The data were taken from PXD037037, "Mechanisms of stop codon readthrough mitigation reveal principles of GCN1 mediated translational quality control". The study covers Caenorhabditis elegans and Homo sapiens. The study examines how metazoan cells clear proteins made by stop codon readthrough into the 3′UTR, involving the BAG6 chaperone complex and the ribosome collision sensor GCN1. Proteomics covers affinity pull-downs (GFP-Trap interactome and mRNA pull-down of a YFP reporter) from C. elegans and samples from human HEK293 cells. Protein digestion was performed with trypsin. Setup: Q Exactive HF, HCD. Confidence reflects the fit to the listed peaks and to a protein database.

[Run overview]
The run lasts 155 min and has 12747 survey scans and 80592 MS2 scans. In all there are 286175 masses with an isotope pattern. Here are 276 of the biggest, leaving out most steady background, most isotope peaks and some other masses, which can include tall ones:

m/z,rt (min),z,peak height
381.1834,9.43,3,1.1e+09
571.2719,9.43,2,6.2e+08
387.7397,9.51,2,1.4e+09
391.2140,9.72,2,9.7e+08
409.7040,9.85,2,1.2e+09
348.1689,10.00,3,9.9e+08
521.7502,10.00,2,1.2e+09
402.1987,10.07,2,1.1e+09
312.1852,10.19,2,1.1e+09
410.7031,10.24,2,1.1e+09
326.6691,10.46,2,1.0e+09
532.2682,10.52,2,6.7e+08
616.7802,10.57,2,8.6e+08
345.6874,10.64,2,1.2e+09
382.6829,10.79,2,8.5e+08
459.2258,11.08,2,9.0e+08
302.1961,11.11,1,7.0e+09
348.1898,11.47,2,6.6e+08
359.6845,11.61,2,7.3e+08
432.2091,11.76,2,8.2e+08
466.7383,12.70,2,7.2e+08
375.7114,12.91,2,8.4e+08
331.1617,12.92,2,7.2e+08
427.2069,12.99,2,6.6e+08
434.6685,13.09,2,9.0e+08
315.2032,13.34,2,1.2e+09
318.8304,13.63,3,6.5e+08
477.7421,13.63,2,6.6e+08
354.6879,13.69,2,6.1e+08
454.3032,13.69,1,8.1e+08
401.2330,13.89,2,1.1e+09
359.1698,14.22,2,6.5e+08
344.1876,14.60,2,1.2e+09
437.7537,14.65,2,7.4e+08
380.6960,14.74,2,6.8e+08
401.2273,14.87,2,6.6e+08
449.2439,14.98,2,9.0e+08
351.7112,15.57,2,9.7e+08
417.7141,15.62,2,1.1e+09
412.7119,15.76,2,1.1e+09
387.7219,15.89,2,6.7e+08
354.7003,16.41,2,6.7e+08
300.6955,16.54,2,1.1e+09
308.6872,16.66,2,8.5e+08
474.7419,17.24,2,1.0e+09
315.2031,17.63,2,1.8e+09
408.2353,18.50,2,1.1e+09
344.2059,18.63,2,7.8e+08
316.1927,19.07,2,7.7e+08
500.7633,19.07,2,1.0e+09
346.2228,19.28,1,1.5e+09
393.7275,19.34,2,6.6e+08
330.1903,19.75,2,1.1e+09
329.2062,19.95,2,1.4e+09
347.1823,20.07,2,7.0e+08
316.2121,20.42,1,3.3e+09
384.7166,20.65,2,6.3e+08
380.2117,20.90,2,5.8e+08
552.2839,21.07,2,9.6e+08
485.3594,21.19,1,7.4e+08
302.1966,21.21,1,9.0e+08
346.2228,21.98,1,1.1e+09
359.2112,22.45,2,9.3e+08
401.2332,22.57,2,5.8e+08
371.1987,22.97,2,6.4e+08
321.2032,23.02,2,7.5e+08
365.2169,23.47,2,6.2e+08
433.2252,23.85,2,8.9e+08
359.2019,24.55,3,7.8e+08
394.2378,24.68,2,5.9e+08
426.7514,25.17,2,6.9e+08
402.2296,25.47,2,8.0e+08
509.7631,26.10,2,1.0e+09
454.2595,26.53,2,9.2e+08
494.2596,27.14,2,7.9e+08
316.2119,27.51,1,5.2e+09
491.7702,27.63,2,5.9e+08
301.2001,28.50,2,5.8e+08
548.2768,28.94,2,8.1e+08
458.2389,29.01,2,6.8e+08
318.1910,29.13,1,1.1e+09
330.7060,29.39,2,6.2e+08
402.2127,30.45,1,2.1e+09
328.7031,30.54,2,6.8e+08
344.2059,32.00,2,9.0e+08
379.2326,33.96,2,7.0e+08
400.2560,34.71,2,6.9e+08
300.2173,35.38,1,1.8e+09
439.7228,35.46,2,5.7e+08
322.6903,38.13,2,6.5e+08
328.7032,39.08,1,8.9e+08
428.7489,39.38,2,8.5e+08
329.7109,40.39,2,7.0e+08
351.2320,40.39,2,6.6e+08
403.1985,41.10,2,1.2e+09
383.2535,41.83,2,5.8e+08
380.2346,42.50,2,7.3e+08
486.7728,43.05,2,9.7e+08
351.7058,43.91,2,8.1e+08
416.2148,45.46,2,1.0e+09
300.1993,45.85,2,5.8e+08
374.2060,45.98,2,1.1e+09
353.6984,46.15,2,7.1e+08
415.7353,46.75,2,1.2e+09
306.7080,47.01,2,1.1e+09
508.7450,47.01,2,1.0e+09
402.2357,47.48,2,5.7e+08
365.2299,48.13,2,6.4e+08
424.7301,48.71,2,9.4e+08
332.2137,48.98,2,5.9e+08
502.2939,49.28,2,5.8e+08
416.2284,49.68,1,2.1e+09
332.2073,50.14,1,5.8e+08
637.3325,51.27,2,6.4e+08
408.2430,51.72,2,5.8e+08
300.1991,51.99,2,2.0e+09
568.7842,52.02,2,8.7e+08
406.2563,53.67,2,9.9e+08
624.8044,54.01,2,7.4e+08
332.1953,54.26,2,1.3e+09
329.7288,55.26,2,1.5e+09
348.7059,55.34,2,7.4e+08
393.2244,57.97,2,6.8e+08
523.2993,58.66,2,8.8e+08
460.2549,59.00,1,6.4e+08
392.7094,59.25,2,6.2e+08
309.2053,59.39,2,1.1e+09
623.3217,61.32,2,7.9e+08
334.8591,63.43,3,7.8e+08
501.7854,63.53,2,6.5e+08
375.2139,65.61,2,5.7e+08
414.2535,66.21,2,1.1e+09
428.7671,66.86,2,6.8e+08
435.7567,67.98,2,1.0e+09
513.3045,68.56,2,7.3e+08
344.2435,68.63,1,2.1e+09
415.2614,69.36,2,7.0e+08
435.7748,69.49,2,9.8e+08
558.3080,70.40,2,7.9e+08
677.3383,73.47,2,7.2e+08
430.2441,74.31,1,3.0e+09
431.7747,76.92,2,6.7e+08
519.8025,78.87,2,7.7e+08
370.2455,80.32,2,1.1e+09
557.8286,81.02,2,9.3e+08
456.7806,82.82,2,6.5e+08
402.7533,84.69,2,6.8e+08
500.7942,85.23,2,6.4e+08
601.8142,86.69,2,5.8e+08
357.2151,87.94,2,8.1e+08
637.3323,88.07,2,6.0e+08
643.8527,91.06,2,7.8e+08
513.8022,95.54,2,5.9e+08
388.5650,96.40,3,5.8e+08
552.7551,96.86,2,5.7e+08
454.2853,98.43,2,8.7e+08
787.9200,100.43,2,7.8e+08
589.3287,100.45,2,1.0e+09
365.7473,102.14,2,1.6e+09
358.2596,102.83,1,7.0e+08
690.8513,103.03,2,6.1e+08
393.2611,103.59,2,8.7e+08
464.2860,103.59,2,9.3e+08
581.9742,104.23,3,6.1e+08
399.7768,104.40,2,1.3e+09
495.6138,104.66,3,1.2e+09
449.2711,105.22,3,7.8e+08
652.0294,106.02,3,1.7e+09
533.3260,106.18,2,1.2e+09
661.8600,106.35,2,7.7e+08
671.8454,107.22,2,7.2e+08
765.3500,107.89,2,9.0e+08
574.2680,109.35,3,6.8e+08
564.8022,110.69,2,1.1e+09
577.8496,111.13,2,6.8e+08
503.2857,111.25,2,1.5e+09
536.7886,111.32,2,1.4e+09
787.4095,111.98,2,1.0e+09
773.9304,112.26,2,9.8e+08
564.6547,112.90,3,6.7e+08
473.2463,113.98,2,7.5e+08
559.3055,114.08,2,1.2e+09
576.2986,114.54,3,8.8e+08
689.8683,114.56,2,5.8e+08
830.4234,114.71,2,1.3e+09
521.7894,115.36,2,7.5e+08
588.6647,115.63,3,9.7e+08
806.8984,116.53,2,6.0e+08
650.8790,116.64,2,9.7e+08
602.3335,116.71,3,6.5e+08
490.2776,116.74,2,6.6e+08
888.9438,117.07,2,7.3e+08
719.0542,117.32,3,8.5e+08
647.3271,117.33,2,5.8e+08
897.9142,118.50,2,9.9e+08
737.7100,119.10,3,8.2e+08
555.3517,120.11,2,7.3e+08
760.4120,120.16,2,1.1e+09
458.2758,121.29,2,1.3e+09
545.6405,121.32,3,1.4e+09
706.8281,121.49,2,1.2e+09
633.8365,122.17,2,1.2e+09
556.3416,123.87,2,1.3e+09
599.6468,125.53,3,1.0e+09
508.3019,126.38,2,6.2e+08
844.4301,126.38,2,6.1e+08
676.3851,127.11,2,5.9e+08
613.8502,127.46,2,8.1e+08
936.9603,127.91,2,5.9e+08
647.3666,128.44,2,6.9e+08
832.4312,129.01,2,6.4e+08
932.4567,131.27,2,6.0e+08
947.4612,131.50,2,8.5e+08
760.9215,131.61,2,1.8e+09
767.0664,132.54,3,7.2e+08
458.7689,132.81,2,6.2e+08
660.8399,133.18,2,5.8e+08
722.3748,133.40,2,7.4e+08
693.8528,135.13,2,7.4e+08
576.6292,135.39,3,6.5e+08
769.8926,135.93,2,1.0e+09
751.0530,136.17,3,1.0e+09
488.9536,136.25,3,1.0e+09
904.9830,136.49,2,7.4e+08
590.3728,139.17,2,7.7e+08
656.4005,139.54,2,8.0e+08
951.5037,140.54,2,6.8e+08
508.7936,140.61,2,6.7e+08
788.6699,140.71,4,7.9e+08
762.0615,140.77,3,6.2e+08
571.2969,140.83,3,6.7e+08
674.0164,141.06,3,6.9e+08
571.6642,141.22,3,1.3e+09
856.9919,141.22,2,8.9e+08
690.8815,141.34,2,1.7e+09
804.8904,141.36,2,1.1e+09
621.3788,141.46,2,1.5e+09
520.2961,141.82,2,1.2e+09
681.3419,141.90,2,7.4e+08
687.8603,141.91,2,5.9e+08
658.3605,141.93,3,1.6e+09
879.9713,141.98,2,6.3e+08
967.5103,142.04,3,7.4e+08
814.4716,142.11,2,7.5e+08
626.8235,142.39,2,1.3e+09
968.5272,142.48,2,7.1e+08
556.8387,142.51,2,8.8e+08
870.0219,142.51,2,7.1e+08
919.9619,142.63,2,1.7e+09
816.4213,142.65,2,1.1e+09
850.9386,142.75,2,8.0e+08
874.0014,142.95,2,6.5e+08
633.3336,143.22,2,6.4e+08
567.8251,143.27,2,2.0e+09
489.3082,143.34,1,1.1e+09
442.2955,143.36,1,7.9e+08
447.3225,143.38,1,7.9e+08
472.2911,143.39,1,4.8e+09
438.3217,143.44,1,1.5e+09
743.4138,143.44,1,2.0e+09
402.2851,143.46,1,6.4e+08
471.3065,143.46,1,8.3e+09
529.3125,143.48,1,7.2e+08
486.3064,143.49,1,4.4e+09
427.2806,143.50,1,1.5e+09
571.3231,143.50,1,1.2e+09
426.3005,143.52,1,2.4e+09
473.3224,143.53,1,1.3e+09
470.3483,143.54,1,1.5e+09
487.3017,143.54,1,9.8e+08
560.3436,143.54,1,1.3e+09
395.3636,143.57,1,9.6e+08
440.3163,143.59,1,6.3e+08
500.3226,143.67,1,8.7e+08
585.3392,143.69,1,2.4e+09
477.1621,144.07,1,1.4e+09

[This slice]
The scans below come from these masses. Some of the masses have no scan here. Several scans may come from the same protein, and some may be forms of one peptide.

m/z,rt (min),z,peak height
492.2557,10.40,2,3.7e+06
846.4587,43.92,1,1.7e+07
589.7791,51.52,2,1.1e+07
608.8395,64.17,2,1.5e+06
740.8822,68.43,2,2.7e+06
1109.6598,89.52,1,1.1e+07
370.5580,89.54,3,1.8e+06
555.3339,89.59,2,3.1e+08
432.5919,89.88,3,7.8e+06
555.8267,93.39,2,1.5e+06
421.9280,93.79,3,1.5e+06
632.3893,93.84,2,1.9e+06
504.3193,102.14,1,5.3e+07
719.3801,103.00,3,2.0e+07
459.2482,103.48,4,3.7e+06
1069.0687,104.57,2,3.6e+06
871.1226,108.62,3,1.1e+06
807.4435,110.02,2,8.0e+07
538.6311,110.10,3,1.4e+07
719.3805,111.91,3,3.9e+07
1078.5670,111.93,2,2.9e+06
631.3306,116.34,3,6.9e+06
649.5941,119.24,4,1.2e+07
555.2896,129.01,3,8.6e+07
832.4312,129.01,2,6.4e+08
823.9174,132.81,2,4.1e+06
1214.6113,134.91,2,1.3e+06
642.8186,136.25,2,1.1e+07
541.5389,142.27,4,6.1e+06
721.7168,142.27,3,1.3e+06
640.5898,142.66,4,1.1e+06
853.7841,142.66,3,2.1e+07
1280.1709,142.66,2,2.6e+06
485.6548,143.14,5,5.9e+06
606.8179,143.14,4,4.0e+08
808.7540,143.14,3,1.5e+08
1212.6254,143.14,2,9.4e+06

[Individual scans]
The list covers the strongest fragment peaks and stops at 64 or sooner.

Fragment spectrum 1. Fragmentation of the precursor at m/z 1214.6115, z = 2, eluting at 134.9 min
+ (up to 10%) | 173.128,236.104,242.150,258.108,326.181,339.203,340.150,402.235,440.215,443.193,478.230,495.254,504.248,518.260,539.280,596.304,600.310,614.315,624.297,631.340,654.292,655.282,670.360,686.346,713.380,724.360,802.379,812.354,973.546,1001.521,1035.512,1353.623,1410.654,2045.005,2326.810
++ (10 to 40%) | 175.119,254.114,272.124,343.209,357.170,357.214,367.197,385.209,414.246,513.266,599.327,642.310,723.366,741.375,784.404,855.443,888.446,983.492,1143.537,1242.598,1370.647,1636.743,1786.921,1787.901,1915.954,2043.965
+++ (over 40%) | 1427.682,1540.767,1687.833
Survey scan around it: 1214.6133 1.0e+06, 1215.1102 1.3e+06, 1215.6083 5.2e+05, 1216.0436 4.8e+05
Rank 1: PSSIQEVFLGQVC(+57.02)QANAGQAPAR (99%)
Source protein: Acetyl-CoA acetyltransferase homolog, mitochondrial (kat-1, Q22100)
Peaks accounted for:
  175.119 y1
  242.150 internal-IQ
  254.114 b3-H2O
  258.108 internal-QE
  272.124 b3
  326.181 y3-NH3
  343.209 y3
  357.214 a4
  367.197 b4-H2O
  385.209 b4
  414.246 y4
  495.254 b5-H2O
  504.248 internal-QEVF
  513.266 b5
  599.327 y6
  614.315 a6
  624.297 b6-H2O
  642.310 b6
  670.360 y7
  713.380 a7
  723.366 b7-H2O
  741.375 b7
  784.404 y8
  855.443 y9
  888.446 b8
  983.492 y10
  1001.521 b9
  1143.537 y11
  1242.598 y12
  1353.623 y13-NH3
  1370.647 y13
  1410.654 y14-NH3
  1427.682 y14
  1540.767 y15
  1687.833 y16
  1915.954 y18

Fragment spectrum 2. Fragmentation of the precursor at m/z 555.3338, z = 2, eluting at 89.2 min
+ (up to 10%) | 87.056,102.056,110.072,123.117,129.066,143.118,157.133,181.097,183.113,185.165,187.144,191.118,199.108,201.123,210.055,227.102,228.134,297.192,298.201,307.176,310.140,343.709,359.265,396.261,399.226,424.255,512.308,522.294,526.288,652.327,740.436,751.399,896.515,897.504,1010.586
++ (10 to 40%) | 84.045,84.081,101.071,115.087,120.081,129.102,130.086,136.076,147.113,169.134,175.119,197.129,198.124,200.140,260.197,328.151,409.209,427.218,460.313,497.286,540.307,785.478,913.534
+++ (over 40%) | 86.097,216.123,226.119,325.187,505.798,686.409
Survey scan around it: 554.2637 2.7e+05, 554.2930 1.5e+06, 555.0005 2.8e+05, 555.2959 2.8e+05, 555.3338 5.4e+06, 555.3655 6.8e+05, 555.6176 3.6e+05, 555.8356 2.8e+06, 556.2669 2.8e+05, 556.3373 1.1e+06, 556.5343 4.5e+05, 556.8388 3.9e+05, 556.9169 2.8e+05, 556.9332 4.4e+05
Rank 1: VPQVPETVLK (99%)
Source protein: Large ribosomal subunit protein uL30 (rpl-7, O01802)
Peaks accounted for:
  84.045 imm E-H2O
  84.081 imm K-NH3
  86.097 imm L/I
  101.071 imm Q
  102.056 imm E
  129.102 y1-H2O
  130.086 y1-NH3
  147.113 y1
  169.134 a2
  183.113 internal-TV-H2O
  197.129 b2
  198.124 internal-PQ-CO
  199.108 internal-PE-CO
  200.140 internal-QV-CO
  201.123 internal-TV
  226.119 internal-PQ
  227.102 internal-PE
  228.134 internal-QV
  260.197 y2
  297.192 a3
  307.176 b3-H2O
  310.140 internal-PET-H2O
  325.187 b3
  328.151 internal-PET
  343.709 y6^2+
  359.265 y3
  396.261 a4
  424.255 b4
  427.218 internal-VPET
  460.313 y4
  497.286 y9-NH3^2+
  505.798 y9^2+
  540.307 internal-PETVL
  652.327 internal-PQVPET
  686.409 y6
  751.399 b7
  785.478 y7
  896.515 y8-NH3
  913.534 y8
  1010.586 y9

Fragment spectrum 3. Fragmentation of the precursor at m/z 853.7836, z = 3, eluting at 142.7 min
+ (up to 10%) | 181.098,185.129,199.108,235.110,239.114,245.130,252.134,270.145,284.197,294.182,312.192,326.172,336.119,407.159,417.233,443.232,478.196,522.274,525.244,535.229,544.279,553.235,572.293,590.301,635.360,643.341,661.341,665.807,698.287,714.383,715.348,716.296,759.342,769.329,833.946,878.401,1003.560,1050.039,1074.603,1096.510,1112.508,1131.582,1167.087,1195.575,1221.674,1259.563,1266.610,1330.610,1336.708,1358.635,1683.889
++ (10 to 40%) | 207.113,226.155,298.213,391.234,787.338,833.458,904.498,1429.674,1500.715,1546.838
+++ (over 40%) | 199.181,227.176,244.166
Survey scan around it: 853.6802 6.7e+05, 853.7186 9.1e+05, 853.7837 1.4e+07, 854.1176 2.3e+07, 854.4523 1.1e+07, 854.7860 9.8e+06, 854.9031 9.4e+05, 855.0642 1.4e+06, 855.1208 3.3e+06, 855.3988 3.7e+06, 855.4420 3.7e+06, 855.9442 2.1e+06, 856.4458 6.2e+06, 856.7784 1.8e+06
Rank 1: ILAYGDAATHPLDFAVAPTLMFPK (99%)
Source protein: Acetyl-CoA acetyltransferase homolog, mitochondrial (kat-1, Q22100)
Peaks accounted for:
  181.098 internal-PT-H2O
  185.129 internal-LA
  199.108 internal-PT
  199.181 a2
  207.113 internal-AY-CO
  226.155 y2-H2O
  227.176 b2
  235.110 internal-AY
  239.114 internal-TH
  244.166 y2
  245.130 internal-LM
  252.134 internal-APT-H2O
  270.145 internal-APT
  294.182 internal-PTL-H2O
  298.213 b3
  312.192 internal-PTL
  326.172 internal-PLD
  336.119 internal-YGD
  391.234 y3
  407.159 internal-AYGD
  417.233 y7^2+
  443.232 internal-PTLM
  522.274 y4
  544.279 internal-PLDFA
  590.301 internal-PTLMF
  635.360 y5
  643.341 internal-PLDFAV
  833.458 y7
  904.498 y8
  1003.560 y9
  1050.039 y20^2+
  1074.603 y10
  1167.087 y22^2+
  1221.674 y11
  1336.708 y12
  1546.838 y14
  1683.889 y15

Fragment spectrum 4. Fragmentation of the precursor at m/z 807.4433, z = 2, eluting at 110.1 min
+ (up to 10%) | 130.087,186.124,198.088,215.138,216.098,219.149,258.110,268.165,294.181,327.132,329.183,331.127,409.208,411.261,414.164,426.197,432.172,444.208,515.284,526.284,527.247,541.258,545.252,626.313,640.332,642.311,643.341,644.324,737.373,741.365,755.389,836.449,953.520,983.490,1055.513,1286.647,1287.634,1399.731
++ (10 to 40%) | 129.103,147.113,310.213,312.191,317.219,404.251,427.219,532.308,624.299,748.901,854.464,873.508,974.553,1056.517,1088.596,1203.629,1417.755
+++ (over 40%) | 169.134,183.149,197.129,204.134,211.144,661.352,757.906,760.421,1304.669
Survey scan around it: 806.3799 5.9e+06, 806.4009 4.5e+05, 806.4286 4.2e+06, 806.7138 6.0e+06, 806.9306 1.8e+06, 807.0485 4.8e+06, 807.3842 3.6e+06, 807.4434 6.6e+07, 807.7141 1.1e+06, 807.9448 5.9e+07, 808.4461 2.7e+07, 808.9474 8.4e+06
Rank 1: VPITDNTIVEQSLGK (99%)
Source protein: Large ribosomal subunit protein uL30 (rpl-7, O01802)
Peaks accounted for:
  129.103 y1-H2O
  130.087 y1-NH3
  147.113 y1
  169.134 a2
  183.149 internal-PI-CO
  186.124 y2-H2O
  197.129 b2
  198.088 internal-NT-H2O
  204.134 y2
  211.144 internal-PI
  215.138 internal-IT
  216.098 internal-NT
  258.110 internal-EQ
  294.181 internal-PIT-H2O
  310.213 b3
  312.191 internal-PIT
  317.219 y3
  329.183 internal-NTI
  331.127 internal-TDN
  404.251 y4
  411.261 b4
  427.219 internal-PITD
  432.172 internal-TDNT
  444.208 internal-ITDN
  515.284 y5-NH3
  526.284 b5
  532.308 y5
  541.258 internal-PITDN
  640.332 b6
  642.311 internal-PITDNT
  643.341 y6-H2O
  644.324 y6-NH3
  661.352 y6
  748.901 y14-H2O^2+
  757.906 y14^2+
  760.421 y7
  836.449 b8-H2O
  854.464 b8
  873.508 y8
  974.553 y9
  1088.596 y10
  1203.629 y11
  1287.634 y12-NH3
  1304.669 y12
  1417.755 y13

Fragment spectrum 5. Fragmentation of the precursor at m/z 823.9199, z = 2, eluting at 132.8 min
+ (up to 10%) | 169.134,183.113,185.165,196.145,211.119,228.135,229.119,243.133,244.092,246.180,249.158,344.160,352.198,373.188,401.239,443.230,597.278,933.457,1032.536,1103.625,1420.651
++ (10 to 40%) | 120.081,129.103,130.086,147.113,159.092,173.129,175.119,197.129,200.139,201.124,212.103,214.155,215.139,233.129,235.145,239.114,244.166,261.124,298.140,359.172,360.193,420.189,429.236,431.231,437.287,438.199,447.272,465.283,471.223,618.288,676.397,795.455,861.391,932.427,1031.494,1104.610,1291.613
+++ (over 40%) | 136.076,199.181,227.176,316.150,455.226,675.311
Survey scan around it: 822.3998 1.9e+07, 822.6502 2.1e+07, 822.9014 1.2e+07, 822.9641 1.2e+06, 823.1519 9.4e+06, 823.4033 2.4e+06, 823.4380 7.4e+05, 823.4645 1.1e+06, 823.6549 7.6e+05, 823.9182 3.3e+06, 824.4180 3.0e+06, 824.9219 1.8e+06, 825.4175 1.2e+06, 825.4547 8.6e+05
Rank 1: IIEPYVAWGYPN(-17.03)NK (35%) or IIEPYVAWGYPNN(-17.03)K (35%)
These differ only in where the modification sits.
Source protein: Large ribosomal subunit protein uL30 (rpl-7, O01802), if the peptide is right
Fragments explained for the leading candidate:
  129.103 y1-H2O
  130.086 y1-NH3
  136.076 imm Y
  147.113 y1
  159.092 imm W
  199.181 a2
  215.139 internal-IE-CO
  227.176 b2
  233.129 internal-PY-CO
  243.133 internal-IE
  261.124 internal-PY
  360.193 internal-PYV
  431.231 internal-PYVA
  438.199 y4-NH3
  455.226 y4
  618.288 y5
  675.311 y6
  861.391 y7
  932.427 y8
  1031.494 y9
  1291.613 y11
  1420.651 y12

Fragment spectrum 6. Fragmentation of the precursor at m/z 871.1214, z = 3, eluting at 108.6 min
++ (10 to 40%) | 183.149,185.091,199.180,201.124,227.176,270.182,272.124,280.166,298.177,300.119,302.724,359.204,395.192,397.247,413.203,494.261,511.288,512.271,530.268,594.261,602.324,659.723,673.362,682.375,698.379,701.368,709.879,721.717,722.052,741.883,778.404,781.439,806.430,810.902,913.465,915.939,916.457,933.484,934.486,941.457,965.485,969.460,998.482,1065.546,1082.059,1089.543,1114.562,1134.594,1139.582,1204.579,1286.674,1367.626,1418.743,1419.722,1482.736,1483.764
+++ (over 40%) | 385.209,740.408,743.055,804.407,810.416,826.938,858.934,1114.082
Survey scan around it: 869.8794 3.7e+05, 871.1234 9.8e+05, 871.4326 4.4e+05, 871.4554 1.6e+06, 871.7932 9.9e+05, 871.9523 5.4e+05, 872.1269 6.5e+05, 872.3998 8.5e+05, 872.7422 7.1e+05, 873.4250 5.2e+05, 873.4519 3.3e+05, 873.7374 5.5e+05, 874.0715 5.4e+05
Rank 1: LGVDPSLVNPHGGAVSIGHPIGM(+15.99)SGAR (90%)
Source protein: Acetyl-CoA acetyltransferase homolog, mitochondrial (kat-1, Q22100)
Peaks accounted for:
  270.182 b3
  272.124 internal-GVD
  280.166 internal-PSL-H2O
  298.177 internal-PSL
  300.119 internal-DPS
  385.209 b4
  397.247 internal-PSLV
  413.203 internal-DPSL
  511.288 internal-PSLVN
  530.268 y6-CH4SO
  594.261 y6
  682.375 b7
  698.379 b15-H2O^2+
  709.879 y16-CH4SO^2+
  740.408 y8-CH4SO
  741.883 y16^2+
  778.404 y17-CH4SO^2+
  781.439 b8
  804.407 y8
  810.416 y17^2+
  826.938 b18-H2O^2+
  858.934 y18^2+
  915.939 y19^2+
  933.484 y20-CH4SO^2+
  934.486 y10-CH4SO
  941.457 y9
  965.485 y20^2+
  998.482 y10
  1065.546 y22^2+
  1114.082 y23^2+
  1134.594 y12-CH4SO
  1418.743 y16-CH4SO
  1482.736 y16
  1483.764 b16-NH3

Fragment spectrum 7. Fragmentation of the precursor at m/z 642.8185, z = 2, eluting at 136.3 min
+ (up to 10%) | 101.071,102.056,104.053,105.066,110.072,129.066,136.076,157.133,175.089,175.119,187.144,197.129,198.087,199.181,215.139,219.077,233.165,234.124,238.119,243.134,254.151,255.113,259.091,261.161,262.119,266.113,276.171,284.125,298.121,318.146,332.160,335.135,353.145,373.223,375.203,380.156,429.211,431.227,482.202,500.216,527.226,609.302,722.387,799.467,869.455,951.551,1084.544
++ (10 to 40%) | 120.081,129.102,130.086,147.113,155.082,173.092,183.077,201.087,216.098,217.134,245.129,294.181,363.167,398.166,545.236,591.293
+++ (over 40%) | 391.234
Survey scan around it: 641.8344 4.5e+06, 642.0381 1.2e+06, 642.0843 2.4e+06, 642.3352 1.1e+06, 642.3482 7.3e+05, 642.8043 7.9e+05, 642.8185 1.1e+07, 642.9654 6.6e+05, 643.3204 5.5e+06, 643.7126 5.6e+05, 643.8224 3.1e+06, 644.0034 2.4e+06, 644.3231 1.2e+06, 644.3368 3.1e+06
Rank 1: EATNFLW(+31.99)PFK (90%)
Source protein: Large ribosomal subunit protein uL30 (rpl-7, O01802)
Peaks accounted for:
  102.056 a1
  120.081 imm F
  129.102 y1-H2O
  130.086 y1-NH3
  147.113 y1
  173.092 a2
  183.077 b2-H2O
  198.087 internal-TN-H2O
  201.087 b2
  216.098 internal-TN
  217.134 internal-PF-CO
  233.165 internal-FL-CO
  234.124 internal-NF-CO
  245.129 internal-PF
  261.161 internal-FL
  262.119 internal-NF
  276.171 y2-H2O
  284.125 b3-H2O
  294.181 y2
  332.160 internal-LW(+31.99)
  363.167 internal-TNF
  373.223 y3-H2O
  375.203 internal-NFL
  391.234 y3
  398.166 b4-H2O
  429.211 internal-LW(+31.99)P
  545.236 b5-H2O
  591.293 y4-H2O
  609.302 y4
  722.387 y5
  869.455 y6
  1084.544 y8

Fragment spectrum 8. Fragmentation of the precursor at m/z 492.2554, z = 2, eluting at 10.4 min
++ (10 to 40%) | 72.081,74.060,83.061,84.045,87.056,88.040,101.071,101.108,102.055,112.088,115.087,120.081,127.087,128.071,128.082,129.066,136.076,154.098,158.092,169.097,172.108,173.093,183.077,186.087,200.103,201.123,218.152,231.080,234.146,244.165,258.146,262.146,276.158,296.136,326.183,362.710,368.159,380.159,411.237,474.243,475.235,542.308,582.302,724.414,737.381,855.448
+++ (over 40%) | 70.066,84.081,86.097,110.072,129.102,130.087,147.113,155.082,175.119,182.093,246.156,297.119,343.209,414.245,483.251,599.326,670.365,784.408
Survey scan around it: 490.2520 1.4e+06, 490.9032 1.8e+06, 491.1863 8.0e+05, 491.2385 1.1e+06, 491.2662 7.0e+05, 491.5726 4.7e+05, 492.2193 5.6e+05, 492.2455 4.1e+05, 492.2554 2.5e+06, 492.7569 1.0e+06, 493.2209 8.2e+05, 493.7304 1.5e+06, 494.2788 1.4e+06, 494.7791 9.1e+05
Against scan 1, this peptide measures about 1444.71 Da lighter. The peaks in common include scan 1's y1, y3, y4, y6, y7, y8 and y9.
Rank 1: QANAGQAPAR (99%)
Source protein: Acetyl-CoA acetyltransferase homolog, mitochondrial (kat-1, Q22100)
Peaks accounted for:
  70.066 imm P
  84.045 imm Q-NH3
  87.056 imm N
  101.071 a1
  112.088 imm R-NH3
  129.066 internal-AG
  158.092 y1-NH3
  169.097 internal-AP
  172.108 a2
  175.119 y1
  182.093 b2-H2O
  183.077 b2-NH3
  186.087 internal-AN
  200.103 b2
  246.156 y2
  296.136 b3-H2O
  297.119 b3-NH3
  326.183 y3-NH3
  343.209 y3
  368.159 b4-NH3
  414.245 y4
  483.251 precursor-H2O^2+
  542.308 y5
  582.302 y6-NH3
  599.326 y6
  670.365 y7
  784.408 y8
  855.448 y9

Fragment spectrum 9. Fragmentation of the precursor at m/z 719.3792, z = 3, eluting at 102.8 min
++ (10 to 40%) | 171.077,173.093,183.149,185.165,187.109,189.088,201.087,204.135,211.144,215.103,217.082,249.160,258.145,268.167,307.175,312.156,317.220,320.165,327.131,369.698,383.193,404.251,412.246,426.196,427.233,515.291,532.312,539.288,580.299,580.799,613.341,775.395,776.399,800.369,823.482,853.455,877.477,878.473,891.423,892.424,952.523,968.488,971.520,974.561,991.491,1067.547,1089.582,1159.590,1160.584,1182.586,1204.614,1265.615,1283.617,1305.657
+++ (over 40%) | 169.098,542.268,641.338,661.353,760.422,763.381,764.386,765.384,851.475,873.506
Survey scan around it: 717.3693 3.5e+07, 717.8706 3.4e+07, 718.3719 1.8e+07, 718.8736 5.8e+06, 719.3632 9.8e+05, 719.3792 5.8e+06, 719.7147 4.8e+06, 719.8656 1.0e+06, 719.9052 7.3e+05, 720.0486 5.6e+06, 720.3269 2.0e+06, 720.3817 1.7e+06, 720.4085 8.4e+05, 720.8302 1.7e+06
Against scan 4, the neutral mass is about 542.24 Da heavier. Shared peaks include that scan's y2, y3, y4, y5, y6, y7, y8 and y9. Moved by the same mass: that scan's b6 to 1182.586 (b11 here).
Rank 1: VDGNRVPITDN(+0.98)TIVEQSLGK (99%)
Source protein: Large ribosomal subunit protein uL30 (rpl-7, O01802)
Peaks accounted for:
  183.149 internal-PI-CO
  187.109 a2
  189.088 internal-TD-CO
  204.135 y2
  211.144 internal-PI
  215.103 b2
  217.082 internal-TD
  258.145 y5-NH3^2+
  317.220 y3
  369.698 b7^2+
  404.251 y4
  532.312 y5
  542.268 b5
  613.341 a6
  641.338 b6
  661.353 y6
  760.422 y7
  823.482 a8
  851.475 b8
  873.506 y8
  877.477 y16-NH3^2+
  952.523 b9
  968.488 b18-NH3^2+
  971.520 y18^2+
  974.561 y9
  1067.547 b10
  1089.582 y10
  1182.586 b11
  1204.614 y11
  1265.615 b12-H2O
  1283.617 b12
  1305.657 y12

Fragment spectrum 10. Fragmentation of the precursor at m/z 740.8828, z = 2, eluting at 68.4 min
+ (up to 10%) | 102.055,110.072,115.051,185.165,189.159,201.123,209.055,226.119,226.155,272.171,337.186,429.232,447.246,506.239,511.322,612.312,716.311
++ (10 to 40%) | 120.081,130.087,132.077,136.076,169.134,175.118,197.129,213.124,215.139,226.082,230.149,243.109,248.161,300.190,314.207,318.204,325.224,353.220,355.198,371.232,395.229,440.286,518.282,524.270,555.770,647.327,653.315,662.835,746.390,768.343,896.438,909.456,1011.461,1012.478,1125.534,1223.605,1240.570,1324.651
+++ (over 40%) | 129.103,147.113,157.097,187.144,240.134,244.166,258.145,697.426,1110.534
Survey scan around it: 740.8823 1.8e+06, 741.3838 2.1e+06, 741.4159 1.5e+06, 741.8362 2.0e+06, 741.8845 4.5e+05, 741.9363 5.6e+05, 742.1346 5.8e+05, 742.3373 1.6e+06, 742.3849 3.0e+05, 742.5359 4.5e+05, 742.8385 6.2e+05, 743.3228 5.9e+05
Rank 1: GVTIVDKDEEFTK (99%)
Source protein: Acetyl-CoA acetyltransferase homolog, mitochondrial (kat-1, Q22100)
Peaks accounted for:
  102.055 imm E
  120.081 imm F
  129.103 a2
  130.087 y1-NH3
  147.113 y1
  157.097 b2
  187.144 internal-TI-CO
  197.129 internal-TI-H2O
  201.123 internal-VT
  215.139 internal-TI
  230.149 a3
  240.134 b3-H2O
  248.161 y2
  258.145 b3
  314.207 internal-VTI
  353.220 b4-H2O
  371.232 b4
  395.229 y3
  429.232 internal-TIVD
  506.239 y8^2+
  524.270 y4
  555.770 y9^2+
  612.312 y10^2+
  653.315 y5
  662.835 y11^2+
  768.343 y6
  896.438 y7
  1011.461 y8
  1110.534 y9

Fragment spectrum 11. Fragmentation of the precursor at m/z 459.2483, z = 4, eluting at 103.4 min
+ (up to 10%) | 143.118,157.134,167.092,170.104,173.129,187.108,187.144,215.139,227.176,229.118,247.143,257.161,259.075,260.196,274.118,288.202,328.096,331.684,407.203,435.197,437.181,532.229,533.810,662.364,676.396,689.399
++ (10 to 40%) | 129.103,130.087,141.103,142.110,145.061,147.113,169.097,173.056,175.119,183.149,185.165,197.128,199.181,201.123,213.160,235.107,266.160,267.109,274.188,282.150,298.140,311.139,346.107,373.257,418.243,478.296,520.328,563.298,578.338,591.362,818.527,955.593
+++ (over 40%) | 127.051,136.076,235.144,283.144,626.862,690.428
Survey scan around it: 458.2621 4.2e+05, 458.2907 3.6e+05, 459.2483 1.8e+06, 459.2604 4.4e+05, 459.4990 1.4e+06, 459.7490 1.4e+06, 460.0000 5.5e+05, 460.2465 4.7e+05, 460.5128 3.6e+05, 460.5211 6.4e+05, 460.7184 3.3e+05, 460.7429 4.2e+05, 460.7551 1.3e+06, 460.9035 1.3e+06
Rank 1: GDFYVPAEHKVAFVVR (99%)
Source protein: Large ribosomal subunit protein uL30 (rpl-7, O01802)
Peaks accounted for:
  136.076 imm Y
  141.103 internal-PA-CO
  145.061 a2
  169.097 internal-PA
  173.056 b2
  175.119 y1
  197.128 internal-VP
  247.143 internal-FV
  257.161 y2-NH3
  266.160 internal-HK
  267.109 internal-EH
  274.188 y2
  283.144 internal-FY-CO
  298.140 internal-PAE
  311.139 internal-FY
  373.257 y3
  418.243 y11^3+
  435.197 internal-PAEH
  478.296 y8^2+
  520.328 y4
  533.810 y9-H2O^2+
  563.298 internal-PAEHK
  578.338 y10^2+
  591.362 y5
  626.862 y11^2+
  662.364 internal-PAEHKV
  676.396 y12^2+
  690.428 y6
  818.527 y7
  955.593 y8

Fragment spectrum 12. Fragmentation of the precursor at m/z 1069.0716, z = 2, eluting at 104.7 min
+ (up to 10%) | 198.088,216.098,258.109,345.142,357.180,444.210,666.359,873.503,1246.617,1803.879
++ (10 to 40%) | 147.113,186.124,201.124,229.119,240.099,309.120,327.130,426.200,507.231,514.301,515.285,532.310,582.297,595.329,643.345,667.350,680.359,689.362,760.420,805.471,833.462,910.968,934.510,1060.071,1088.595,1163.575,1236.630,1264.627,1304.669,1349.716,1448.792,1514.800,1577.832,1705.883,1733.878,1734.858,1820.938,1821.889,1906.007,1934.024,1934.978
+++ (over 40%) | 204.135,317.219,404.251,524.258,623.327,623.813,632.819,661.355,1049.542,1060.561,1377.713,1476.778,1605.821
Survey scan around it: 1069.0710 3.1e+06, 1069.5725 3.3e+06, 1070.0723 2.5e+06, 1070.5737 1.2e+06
Compared with scan 9, this peptide measures about 18.99 Da lighter. The peaks in common include scan 9's y2, y3, y4, y5, y6, y7 and y8. Moved by the same mass: that scan's b11 to 1163.575, b12 to 1264.627.
Rank 1: VD(-18.01)GNRVPITDNTIVEQSLGK (80%)
Source protein: Large ribosomal subunit protein uL30 (rpl-7, O01802), if the peptide is right
Peaks accounted for:
  147.113 y1
  186.124 y2-H2O
  198.088 internal-NT-H2O
  201.124 internal-SL
  204.135 y2
  216.098 internal-NT
  229.119 internal-VE
  240.099 internal-EQ-H2O
  258.109 internal-EQ
  317.219 y3
  327.130 internal-EQS-H2O
  345.142 internal-EQS
  357.180 internal-VEQ
  404.251 y4
  444.210 internal-ITDN
  507.231 b5-NH3
  514.301 y5-H2O
  515.285 y5-NH3
  524.258 b5
  532.310 y5
  582.297 b11^2+
  595.329 a6
  623.327 b6
  623.813 b12-H2O^2+
  632.819 b12^2+
  643.345 y6-H2O
  661.355 y6
  680.359 b13-H2O^2+
  689.362 b13^2+
  760.420 y7
  805.471 a8
  833.462 b8
  873.503 y8
  910.968 b17^2+
  934.510 b9
  1049.542 b10
  1060.071 precursor-H2O^2+
  1060.561 precursor-NH3^2+
  1088.595 y10
  1163.575 b11
  1236.630 a12
  1246.617 b12-H2O
  1264.627 b12
  1304.669 y12
  1349.716 a13
  1377.713 b13
  1448.792 a14
  1476.778 b14
  1514.800 y14
  1577.832 a15
  1605.821 b15
  1705.883 a16
  1733.878 b16
  1803.879 b17-NH3
  1820.938 b17
  1906.007 a18
  1934.024 b18

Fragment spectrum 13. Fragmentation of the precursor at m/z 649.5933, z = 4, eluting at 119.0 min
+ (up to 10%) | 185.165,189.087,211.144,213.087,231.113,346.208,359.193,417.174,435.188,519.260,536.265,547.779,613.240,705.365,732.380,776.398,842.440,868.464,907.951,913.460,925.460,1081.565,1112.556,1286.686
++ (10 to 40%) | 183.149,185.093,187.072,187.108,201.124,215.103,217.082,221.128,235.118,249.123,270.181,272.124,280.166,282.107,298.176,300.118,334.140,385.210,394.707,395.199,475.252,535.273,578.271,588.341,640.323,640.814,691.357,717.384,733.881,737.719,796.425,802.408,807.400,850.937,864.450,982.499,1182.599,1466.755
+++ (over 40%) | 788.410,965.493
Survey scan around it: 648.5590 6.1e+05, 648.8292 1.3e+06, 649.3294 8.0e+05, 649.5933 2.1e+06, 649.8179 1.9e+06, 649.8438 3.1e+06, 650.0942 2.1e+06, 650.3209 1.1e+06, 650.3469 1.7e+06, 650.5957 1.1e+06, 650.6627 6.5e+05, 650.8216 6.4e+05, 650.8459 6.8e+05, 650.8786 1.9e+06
Relative to scan 6, this peptide measures about 16.00 Da lighter. Shared peaks include that scan's b3 and b4. Moved by the same mass: scan 6's y6 to 578.271, y8 to 788.410, y9 to 925.460, y10 to 982.499, y16 to 1466.755.
Rank 1: LGVDPSLVNPHGGAVSIGHPIGMSGAR (99%)
Source protein: Acetyl-CoA acetyltransferase homolog, mitochondrial (kat-1, Q22100)
Peaks accounted for:
  183.149 internal-PI-CO
  185.093 internal-PS
  187.108 internal-VS
  201.124 internal-SL
  211.144 internal-PI
  213.087 internal-DP
  215.103 internal-VD
  235.118 internal-PH
  270.181 b3
  272.124 internal-GVD
  280.166 internal-PSL-H2O
  282.107 internal-DPS-H2O
  298.176 internal-PSL
  300.118 internal-DPS
  385.210 b4
  394.707 y8^2+
  535.273 y17^3+
  578.271 y6
  691.357 y7
  705.365 y15^2+
  733.881 y16^2+
  737.719 y23^3+
  788.410 y8
  802.408 y17^2+
  850.937 y18^2+
  907.951 y19^2+
  925.460 y9
  982.499 y10
  1112.556 b11-NH3
  1182.599 y12
  1466.755 y16

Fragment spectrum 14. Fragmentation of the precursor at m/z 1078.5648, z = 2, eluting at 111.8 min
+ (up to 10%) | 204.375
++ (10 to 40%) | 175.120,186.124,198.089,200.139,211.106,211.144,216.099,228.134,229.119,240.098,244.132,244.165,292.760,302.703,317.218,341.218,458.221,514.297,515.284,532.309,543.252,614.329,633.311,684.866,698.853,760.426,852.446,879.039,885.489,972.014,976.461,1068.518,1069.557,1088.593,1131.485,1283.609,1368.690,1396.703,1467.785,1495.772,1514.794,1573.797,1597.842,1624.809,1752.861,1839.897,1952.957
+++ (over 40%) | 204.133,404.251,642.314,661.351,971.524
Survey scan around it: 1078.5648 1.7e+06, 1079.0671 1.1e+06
Same neutral mass as scan 9, in a different charge state, but 9 min later. A modification may sit on another residue here, which would move the fragments between the two sites. The peaks in common include that scan's b12, y2, y3, y4, y5, y6, y7 and y18^2+.
Rank 1: VDGN(+0.98)RVPITDNTIVEQSLGK (98%)
Source protein: Large ribosomal subunit protein uL30 (rpl-7, O01802)
Peaks accounted for:
  186.124 y2-H2O
  198.089 internal-NT-H2O
  204.133 y2
  211.106 internal-VE-H2O
  211.144 internal-PI
  216.099 internal-NT
  229.119 internal-VE
  244.132 a3
  317.218 y3
  404.251 y4
  458.221 internal-EQSL
  514.297 y5-H2O
  515.284 y5-NH3
  532.309 y5
  543.252 b5
  633.311 b12-H2O^2+
  642.314 b6
  661.351 y6
  698.853 b13^2+
  760.426 y7
  852.446 b8
  885.489 y16^2+
  971.524 y18^2+
  1068.518 b10
  1069.557 precursor-H2O^2+
  1088.593 y10
  1283.609 b12
  1396.703 b13
  1495.772 b14
  1514.794 y14
  1624.809 b15
  1752.861 b16
  1839.897 b17
  1952.957 b18

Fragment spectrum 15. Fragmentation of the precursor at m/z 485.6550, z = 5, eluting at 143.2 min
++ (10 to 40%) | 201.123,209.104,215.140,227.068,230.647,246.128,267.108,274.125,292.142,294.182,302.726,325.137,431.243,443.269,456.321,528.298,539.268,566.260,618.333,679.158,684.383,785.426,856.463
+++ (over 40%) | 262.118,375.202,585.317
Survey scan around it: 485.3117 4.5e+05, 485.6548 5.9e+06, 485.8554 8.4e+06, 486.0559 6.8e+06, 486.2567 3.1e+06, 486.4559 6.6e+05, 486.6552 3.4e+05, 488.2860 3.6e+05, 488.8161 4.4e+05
Rank 1: FNIIC(+57.02)LEDLAHEIATVGPHFK (99%)
Source protein: Large ribosomal subunit protein uL30 (rpl-7, O01802)
Peaks accounted for:
  201.123 internal-TV
  209.104 internal-AH
  262.118 b2
  267.108 internal-HE
  292.142 internal-GPH
  294.182 y2
  375.202 b3
  431.243 y3
  528.298 y4
  585.317 y5
  618.333 y11^2+
  684.383 y6
  785.426 y7
  856.463 y8

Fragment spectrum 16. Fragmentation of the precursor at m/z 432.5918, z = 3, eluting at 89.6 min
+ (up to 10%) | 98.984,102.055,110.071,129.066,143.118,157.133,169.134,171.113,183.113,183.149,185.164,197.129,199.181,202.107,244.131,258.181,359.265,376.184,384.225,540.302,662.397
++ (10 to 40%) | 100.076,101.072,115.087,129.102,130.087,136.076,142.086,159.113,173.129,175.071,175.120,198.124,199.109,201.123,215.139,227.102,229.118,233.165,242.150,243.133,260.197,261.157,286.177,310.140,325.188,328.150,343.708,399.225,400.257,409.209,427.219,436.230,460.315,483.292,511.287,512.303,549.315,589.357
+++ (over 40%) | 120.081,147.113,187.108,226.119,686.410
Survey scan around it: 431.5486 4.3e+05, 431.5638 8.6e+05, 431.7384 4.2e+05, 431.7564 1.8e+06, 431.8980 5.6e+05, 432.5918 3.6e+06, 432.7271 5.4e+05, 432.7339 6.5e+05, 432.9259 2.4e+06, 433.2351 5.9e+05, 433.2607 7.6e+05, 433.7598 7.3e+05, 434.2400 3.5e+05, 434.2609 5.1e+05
Compared with scan 2, the neutral mass is about 186.10 Da heavier. Shared peaks include that scan's y1, y2, y3, y4, y6 and y6^2+. Moved by the same mass: that scan's b3 to 511.287 (b4 here).
Rank 1: K(+58.01)VPQVPETVLK (75%)
Source protein: Large ribosomal subunit protein uL30 (rpl-7, O01802), if the peptide is right
Peaks accounted for:
  101.072 imm Q
  102.055 imm E
  129.102 y1-H2O
  130.087 y1-NH3
  147.113 y1
  159.113 a1
  183.113 b3-H2O^2+
  258.181 a2
  260.197 y2
  286.177 b2
  310.140 internal-PET-H2O
  325.188 internal-VPQ
  328.150 internal-PET
  343.708 y6^2+
  359.265 y3
  427.219 internal-VPET
  460.315 y4
  483.292 a4
  511.287 b4
  540.302 internal-PETVL
  589.357 y5
  686.410 y6

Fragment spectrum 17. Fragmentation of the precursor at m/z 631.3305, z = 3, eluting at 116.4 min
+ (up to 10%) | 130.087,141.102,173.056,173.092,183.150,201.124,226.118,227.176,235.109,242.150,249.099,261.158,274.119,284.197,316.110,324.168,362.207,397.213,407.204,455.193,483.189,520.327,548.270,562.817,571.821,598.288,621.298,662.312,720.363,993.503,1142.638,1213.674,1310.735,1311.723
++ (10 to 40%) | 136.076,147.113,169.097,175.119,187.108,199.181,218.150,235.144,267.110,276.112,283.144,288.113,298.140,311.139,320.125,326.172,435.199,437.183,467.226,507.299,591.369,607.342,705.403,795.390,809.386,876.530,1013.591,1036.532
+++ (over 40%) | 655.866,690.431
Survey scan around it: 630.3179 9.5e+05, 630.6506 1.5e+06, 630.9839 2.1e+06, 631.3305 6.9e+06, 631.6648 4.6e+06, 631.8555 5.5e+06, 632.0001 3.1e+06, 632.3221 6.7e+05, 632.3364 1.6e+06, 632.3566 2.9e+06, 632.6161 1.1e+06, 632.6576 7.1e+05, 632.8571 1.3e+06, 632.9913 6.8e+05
Relative to scan 11, this peptide measures about 58.01 Da heavier. The peaks in common include scan 11's b2, y1, y4, y5 and y6. Moved by the same mass, divided by the ion's charge: scan 11's y7 to 876.530, y8 to 1013.591, y8^2+ to 507.299, y10^2+ to 607.342, y11^2+ to 655.866.
Rank 1: GDFYVPAEHK(+58.01)VAFVVR (75%)
Source protein: Large ribosomal subunit protein uL30 (rpl-7, O01802), if the peptide is right
Peaks accounted for:
  136.076 imm Y
  141.102 internal-PA-CO
  169.097 internal-PA
  173.056 b2
  175.119 y1
  249.099 internal-EH-H2O
  267.110 internal-EH
  283.144 internal-FY-CO
  298.140 internal-PAE
  311.139 internal-FY
  320.125 b3
  324.168 internal-HK(+58.01)
  435.199 internal-PAEH
  455.193 a4
  483.189 b4
  507.299 y8^2+
  520.327 y4
  562.817 y9-H2O^2+
  571.821 y9^2+
  591.369 y5
  607.342 y10^2+
  621.298 internal-PAEHK(+58.01)
  655.866 y11^2+
  690.431 y6
  705.403 y12^2+
  876.530 y7
  1013.591 y8
  1142.638 y9
  1213.674 y10
  1310.735 y11

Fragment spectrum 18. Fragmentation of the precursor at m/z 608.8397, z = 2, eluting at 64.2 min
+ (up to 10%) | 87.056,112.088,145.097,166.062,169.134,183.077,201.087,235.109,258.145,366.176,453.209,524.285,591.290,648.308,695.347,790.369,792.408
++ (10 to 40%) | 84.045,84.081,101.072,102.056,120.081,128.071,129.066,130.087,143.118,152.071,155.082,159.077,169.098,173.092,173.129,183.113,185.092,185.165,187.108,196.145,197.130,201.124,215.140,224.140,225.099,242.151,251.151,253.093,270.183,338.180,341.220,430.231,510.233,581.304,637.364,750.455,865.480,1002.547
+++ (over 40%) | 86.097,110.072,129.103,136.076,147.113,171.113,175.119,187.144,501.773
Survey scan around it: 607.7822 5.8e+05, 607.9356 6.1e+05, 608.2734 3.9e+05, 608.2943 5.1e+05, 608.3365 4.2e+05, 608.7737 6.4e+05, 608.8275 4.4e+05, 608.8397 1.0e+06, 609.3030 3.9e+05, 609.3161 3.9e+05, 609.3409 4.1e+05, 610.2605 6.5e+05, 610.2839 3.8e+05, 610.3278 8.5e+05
Rank 1: TIHDLLYK(+58.01)R (75%)
Source protein: Large ribosomal subunit protein uL30 (rpl-7, O01802), if the peptide is right
Peaks accounted for:
  86.097 imm L/I
  110.072 imm H
  112.088 imm R-NH3
  136.076 imm Y
  175.119 y1
  187.144 a2
  197.130 b2-H2O
  215.140 b2
  366.176 internal-IHD
  501.773 y7^2+
  524.285 y3
  637.364 y4
  750.455 y5
  865.480 y6
  1002.547 y7

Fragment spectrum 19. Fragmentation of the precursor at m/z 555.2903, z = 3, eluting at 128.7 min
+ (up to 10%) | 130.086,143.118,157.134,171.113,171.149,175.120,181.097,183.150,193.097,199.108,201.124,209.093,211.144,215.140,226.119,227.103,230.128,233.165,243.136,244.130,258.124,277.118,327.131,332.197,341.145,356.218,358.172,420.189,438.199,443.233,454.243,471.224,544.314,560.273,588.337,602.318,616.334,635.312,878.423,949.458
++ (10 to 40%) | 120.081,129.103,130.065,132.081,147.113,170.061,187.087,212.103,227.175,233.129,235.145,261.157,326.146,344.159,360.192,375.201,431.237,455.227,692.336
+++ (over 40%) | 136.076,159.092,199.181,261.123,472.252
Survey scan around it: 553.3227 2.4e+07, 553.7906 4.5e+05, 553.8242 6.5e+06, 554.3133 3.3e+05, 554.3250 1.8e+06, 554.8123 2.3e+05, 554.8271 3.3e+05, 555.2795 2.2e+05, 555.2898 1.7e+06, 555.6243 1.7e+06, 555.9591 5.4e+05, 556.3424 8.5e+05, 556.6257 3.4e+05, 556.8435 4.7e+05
Rank 1: IIEPYVAWGYPNNK (99%)
Source protein: Large ribosomal subunit protein uL30 (rpl-7, O01802)
Peaks accounted for:
  129.103 y1-H2O
  130.086 y1-NH3
  136.076 imm Y
  143.118 internal-VA-CO
  147.113 y1
  159.092 imm W
  171.113 internal-VA
  199.108 internal-EP-CO
  199.181 a2
  209.093 internal-EP-H2O
  212.103 internal-PN
  215.140 internal-IE-CO
  227.103 internal-EP
  227.175 b2
  230.128 internal-AW-CO
  233.129 internal-PY-CO
  243.136 internal-IE
  244.130 y2-NH3
  258.124 internal-AW
  261.123 internal-PY
  261.157 y2
  326.146 internal-PNN
  356.218 b3
  358.172 y3-NH3
  360.192 internal-PYV
  375.201 y3
  454.243 y4-H2O
  455.227 y4-NH3
  472.252 y4
  588.337 a5
  616.334 b5
  635.312 y5
  692.336 y6
  878.423 y7
  949.458 y8

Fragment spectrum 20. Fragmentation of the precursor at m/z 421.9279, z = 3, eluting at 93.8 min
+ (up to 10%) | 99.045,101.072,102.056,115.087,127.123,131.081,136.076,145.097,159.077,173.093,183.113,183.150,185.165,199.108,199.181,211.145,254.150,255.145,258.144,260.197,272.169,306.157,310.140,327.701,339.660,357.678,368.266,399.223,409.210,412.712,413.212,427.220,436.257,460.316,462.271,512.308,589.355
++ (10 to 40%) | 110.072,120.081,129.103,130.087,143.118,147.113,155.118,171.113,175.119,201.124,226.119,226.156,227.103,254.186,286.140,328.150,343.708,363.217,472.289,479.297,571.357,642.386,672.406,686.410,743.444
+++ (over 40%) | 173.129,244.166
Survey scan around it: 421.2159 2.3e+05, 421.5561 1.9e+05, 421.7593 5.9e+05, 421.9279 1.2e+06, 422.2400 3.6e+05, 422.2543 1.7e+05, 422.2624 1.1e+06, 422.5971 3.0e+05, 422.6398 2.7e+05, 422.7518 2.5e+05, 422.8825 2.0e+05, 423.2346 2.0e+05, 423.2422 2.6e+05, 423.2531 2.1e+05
Relative to scan 2, the neutral mass is about 154.11 Da heavier. Recurring here: scan 2's y1, y2, y4, y6 and y6^2+. Shifted by that mass: that scan's b3 to 479.297 (b4 here).
Rank 1: (+26.02)-KVPQVPETVLK (85%)
Source protein: Large ribosomal subunit protein uL30 (rpl-7, O01802)
Peaks accounted for:
  101.072 imm Q
  102.056 imm E
  127.123 a1
  129.103 y1-H2O
  130.087 y1-NH3
  147.113 y1
  155.118 b1
  254.186 b2
  260.197 y2
  343.708 y6^2+
  460.316 y4
  462.271 b4-NH3
  479.297 b4
  589.355 y5
  686.410 y6

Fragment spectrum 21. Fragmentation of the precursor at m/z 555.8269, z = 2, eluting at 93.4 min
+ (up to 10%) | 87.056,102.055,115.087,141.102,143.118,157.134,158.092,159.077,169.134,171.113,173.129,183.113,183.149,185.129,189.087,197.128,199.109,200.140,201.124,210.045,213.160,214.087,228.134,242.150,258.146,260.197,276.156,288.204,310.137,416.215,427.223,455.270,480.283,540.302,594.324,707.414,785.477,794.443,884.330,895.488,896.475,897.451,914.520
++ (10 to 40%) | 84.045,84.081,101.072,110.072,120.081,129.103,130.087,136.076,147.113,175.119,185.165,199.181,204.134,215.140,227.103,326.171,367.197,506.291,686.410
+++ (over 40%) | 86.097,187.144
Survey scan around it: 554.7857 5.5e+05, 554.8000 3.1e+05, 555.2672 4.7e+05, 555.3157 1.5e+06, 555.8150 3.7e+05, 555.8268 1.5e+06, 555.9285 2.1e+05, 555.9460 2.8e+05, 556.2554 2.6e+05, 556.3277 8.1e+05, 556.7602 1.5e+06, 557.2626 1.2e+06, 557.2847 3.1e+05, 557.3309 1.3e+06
Compared with scan 2, the neutral mass is about 0.99 Da heavier. Recurring here: that scan's b2, y1, y2, y6 and y7. Shifted by that mass, divided by the ion's charge: that scan's b3 to 326.171, y8 to 914.520, y9^2+ to 506.291.
Rank 1: VPQ(+0.98)VPETVLK (99%)
Source protein: Large ribosomal subunit protein uL30 (rpl-7, O01802)
Peaks accounted for:
  84.045 imm E-H2O
  84.081 imm K-NH3
  86.097 imm L/I
  102.055 imm E
  129.103 y1-H2O
  130.087 y1-NH3
  147.113 y1
  169.134 a2
  197.128 b2
  260.197 y2
  326.171 b3
  506.291 y9^2+
  540.302 internal-PETVL
  686.410 y6
  785.477 y7
  914.520 y8

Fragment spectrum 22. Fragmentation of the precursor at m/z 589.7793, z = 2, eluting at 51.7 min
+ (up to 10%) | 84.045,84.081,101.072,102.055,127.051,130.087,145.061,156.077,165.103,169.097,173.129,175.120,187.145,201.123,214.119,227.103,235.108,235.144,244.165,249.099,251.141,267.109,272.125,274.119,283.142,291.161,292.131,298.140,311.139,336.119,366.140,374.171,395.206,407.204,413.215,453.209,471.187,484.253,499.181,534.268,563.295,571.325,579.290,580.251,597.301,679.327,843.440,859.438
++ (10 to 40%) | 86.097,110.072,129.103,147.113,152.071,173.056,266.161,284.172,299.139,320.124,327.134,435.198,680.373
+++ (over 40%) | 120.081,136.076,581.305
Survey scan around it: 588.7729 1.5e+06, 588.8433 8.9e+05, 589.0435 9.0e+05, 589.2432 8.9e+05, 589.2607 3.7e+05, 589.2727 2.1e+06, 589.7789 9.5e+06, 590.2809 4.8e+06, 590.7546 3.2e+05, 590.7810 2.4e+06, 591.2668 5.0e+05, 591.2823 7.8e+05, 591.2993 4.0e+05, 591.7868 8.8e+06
Rank 1: unknown

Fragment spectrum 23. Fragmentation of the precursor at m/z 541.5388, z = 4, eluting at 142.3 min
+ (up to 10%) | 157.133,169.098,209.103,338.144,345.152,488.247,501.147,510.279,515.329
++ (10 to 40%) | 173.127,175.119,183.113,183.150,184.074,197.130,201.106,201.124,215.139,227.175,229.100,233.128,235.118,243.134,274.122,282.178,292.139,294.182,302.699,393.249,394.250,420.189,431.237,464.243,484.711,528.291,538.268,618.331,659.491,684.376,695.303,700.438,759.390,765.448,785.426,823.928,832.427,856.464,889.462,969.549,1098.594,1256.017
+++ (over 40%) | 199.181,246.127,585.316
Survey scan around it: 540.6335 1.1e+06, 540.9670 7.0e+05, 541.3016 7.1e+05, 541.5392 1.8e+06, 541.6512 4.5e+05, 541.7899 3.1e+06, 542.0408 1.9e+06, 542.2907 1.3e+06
Relative to scan 15, this peptide measures about 261.11 Da lighter. Recurring here: scan 15's y2, y3, y4, y5, y6, y7, y8 and y11^2+.
Rank 1: IIC(+57.02)LEDLAHEIATVGPHFK (99%)
Source protein: Large ribosomal subunit protein uL30 (rpl-7, O01802)
Peaks accounted for:
  199.181 a2
  227.175 b2
  292.139 internal-GPH
  294.182 y2
  338.144 internal-AHE
  431.237 y3
  510.279 y4-H2O
  528.291 y4
  585.316 y5
  618.331 y11^2+
  684.376 y6
  759.390 y14-NH3^2+
  785.426 y7
  823.928 y15-NH3^2+
  832.427 y15^2+
  856.464 y8
  969.549 y9
  1098.594 y10

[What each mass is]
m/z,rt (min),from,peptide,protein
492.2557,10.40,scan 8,QANAGQAPAR,kat-1
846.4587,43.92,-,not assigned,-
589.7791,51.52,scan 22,not assigned,-
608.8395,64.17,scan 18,TIHDLLYK(+58.01)R (uncertain),"rpl-7, if the peptide is right"
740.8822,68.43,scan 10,GVTIVDKDEEFTK,kat-1
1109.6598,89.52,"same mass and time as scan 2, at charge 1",VPQVPETVLK,rpl-7
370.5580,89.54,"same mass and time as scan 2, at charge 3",VPQVPETVLK,rpl-7
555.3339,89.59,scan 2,VPQVPETVLK,rpl-7
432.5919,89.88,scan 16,K(+58.01)VPQVPETVLK (uncertain),"rpl-7, if the peptide is right"
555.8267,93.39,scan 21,VPQ(+0.98)VPETVLK,rpl-7
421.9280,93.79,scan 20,(+26.02)-KVPQVPETVLK,rpl-7
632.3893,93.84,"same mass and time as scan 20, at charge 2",(+26.02)-KVPQVPETVLK,rpl-7
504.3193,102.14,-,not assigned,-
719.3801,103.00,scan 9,VDGNRVPITDN(+0.98)TIVEQSLGK,rpl-7
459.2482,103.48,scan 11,GDFYVPAEHKVAFVVR,rpl-7
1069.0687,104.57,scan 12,VD(-18.01)GNRVPITDNTIVEQSLGK (uncertain),"rpl-7, if the peptide is right"
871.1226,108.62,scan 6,LGVDPSLVNPHGGAVSIGHPIGM(+15.99)SGAR,kat-1
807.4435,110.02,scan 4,VPITDNTIVEQSLGK,rpl-7
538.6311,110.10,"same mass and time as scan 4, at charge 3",VPITDNTIVEQSLGK,rpl-7
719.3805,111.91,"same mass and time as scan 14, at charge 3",VDGN(+0.98)RVPITDNTIVEQSLGK,rpl-7
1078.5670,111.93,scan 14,VDGN(+0.98)RVPITDNTIVEQSLGK,rpl-7
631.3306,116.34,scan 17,GDFYVPAEHK(+58.01)VAFVVR (uncertain),"rpl-7, if the peptide is right"
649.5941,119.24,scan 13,LGVDPSLVNPHGGAVSIGHPIGMSGAR,kat-1
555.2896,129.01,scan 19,IIEPYVAWGYPNNK,rpl-7
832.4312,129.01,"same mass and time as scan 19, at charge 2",IIEPYVAWGYPNNK,rpl-7
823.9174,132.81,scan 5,IIEPYVAWGYPN(-17.03)NK (only a guess),"rpl-7, if the peptide is right"
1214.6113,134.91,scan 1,PSSIQEVFLGQVC(+57.02)QANAGQAPAR,kat-1
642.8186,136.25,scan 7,EATNFLW(+31.99)PFK,rpl-7
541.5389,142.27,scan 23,IIC(+57.02)LEDLAHEIATVGPHFK,rpl-7
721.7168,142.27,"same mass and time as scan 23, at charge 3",IIC(+57.02)LEDLAHEIATVGPHFK,rpl-7
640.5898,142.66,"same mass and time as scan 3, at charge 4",ILAYGDAATHPLDFAVAPTLMFPK,kat-1
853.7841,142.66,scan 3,ILAYGDAATHPLDFAVAPTLMFPK,kat-1
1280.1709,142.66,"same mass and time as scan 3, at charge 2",ILAYGDAATHPLDFAVAPTLMFPK,kat-1
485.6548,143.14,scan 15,FNIIC(+57.02)LEDLAHEIATVGPHFK,rpl-7
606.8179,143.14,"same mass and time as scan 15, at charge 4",FNIIC(+57.02)LEDLAHEIATVGPHFK,rpl-7
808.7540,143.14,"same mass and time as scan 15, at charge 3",FNIIC(+57.02)LEDLAHEIATVGPHFK,rpl-7
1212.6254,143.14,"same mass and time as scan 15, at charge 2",FNIIC(+57.02)LEDLAHEIATVGPHFK,rpl-7

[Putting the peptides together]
- Scans 1, 3, 6, 8, 10 and 13: 5 peptides of Acetyl-CoA acetyltransferase homolog, mitochondrial (kat-1, Q22100). These scans cover residues 65-87, 227-239, 292-315 and 347-373 of its 407 residues.
- Scans 2, 4, 7, 9, 11, 14, 15, 19, 20, 21 and 23: 9 peptides of Large ribosomal subunit protein uL30 (rpl-7, O01802). These scans cover residues 6-16, 75-90, 131-144 and 158-208 of its 244 residues. Scans 5, 12, 16, 17 and 18 may belong here too.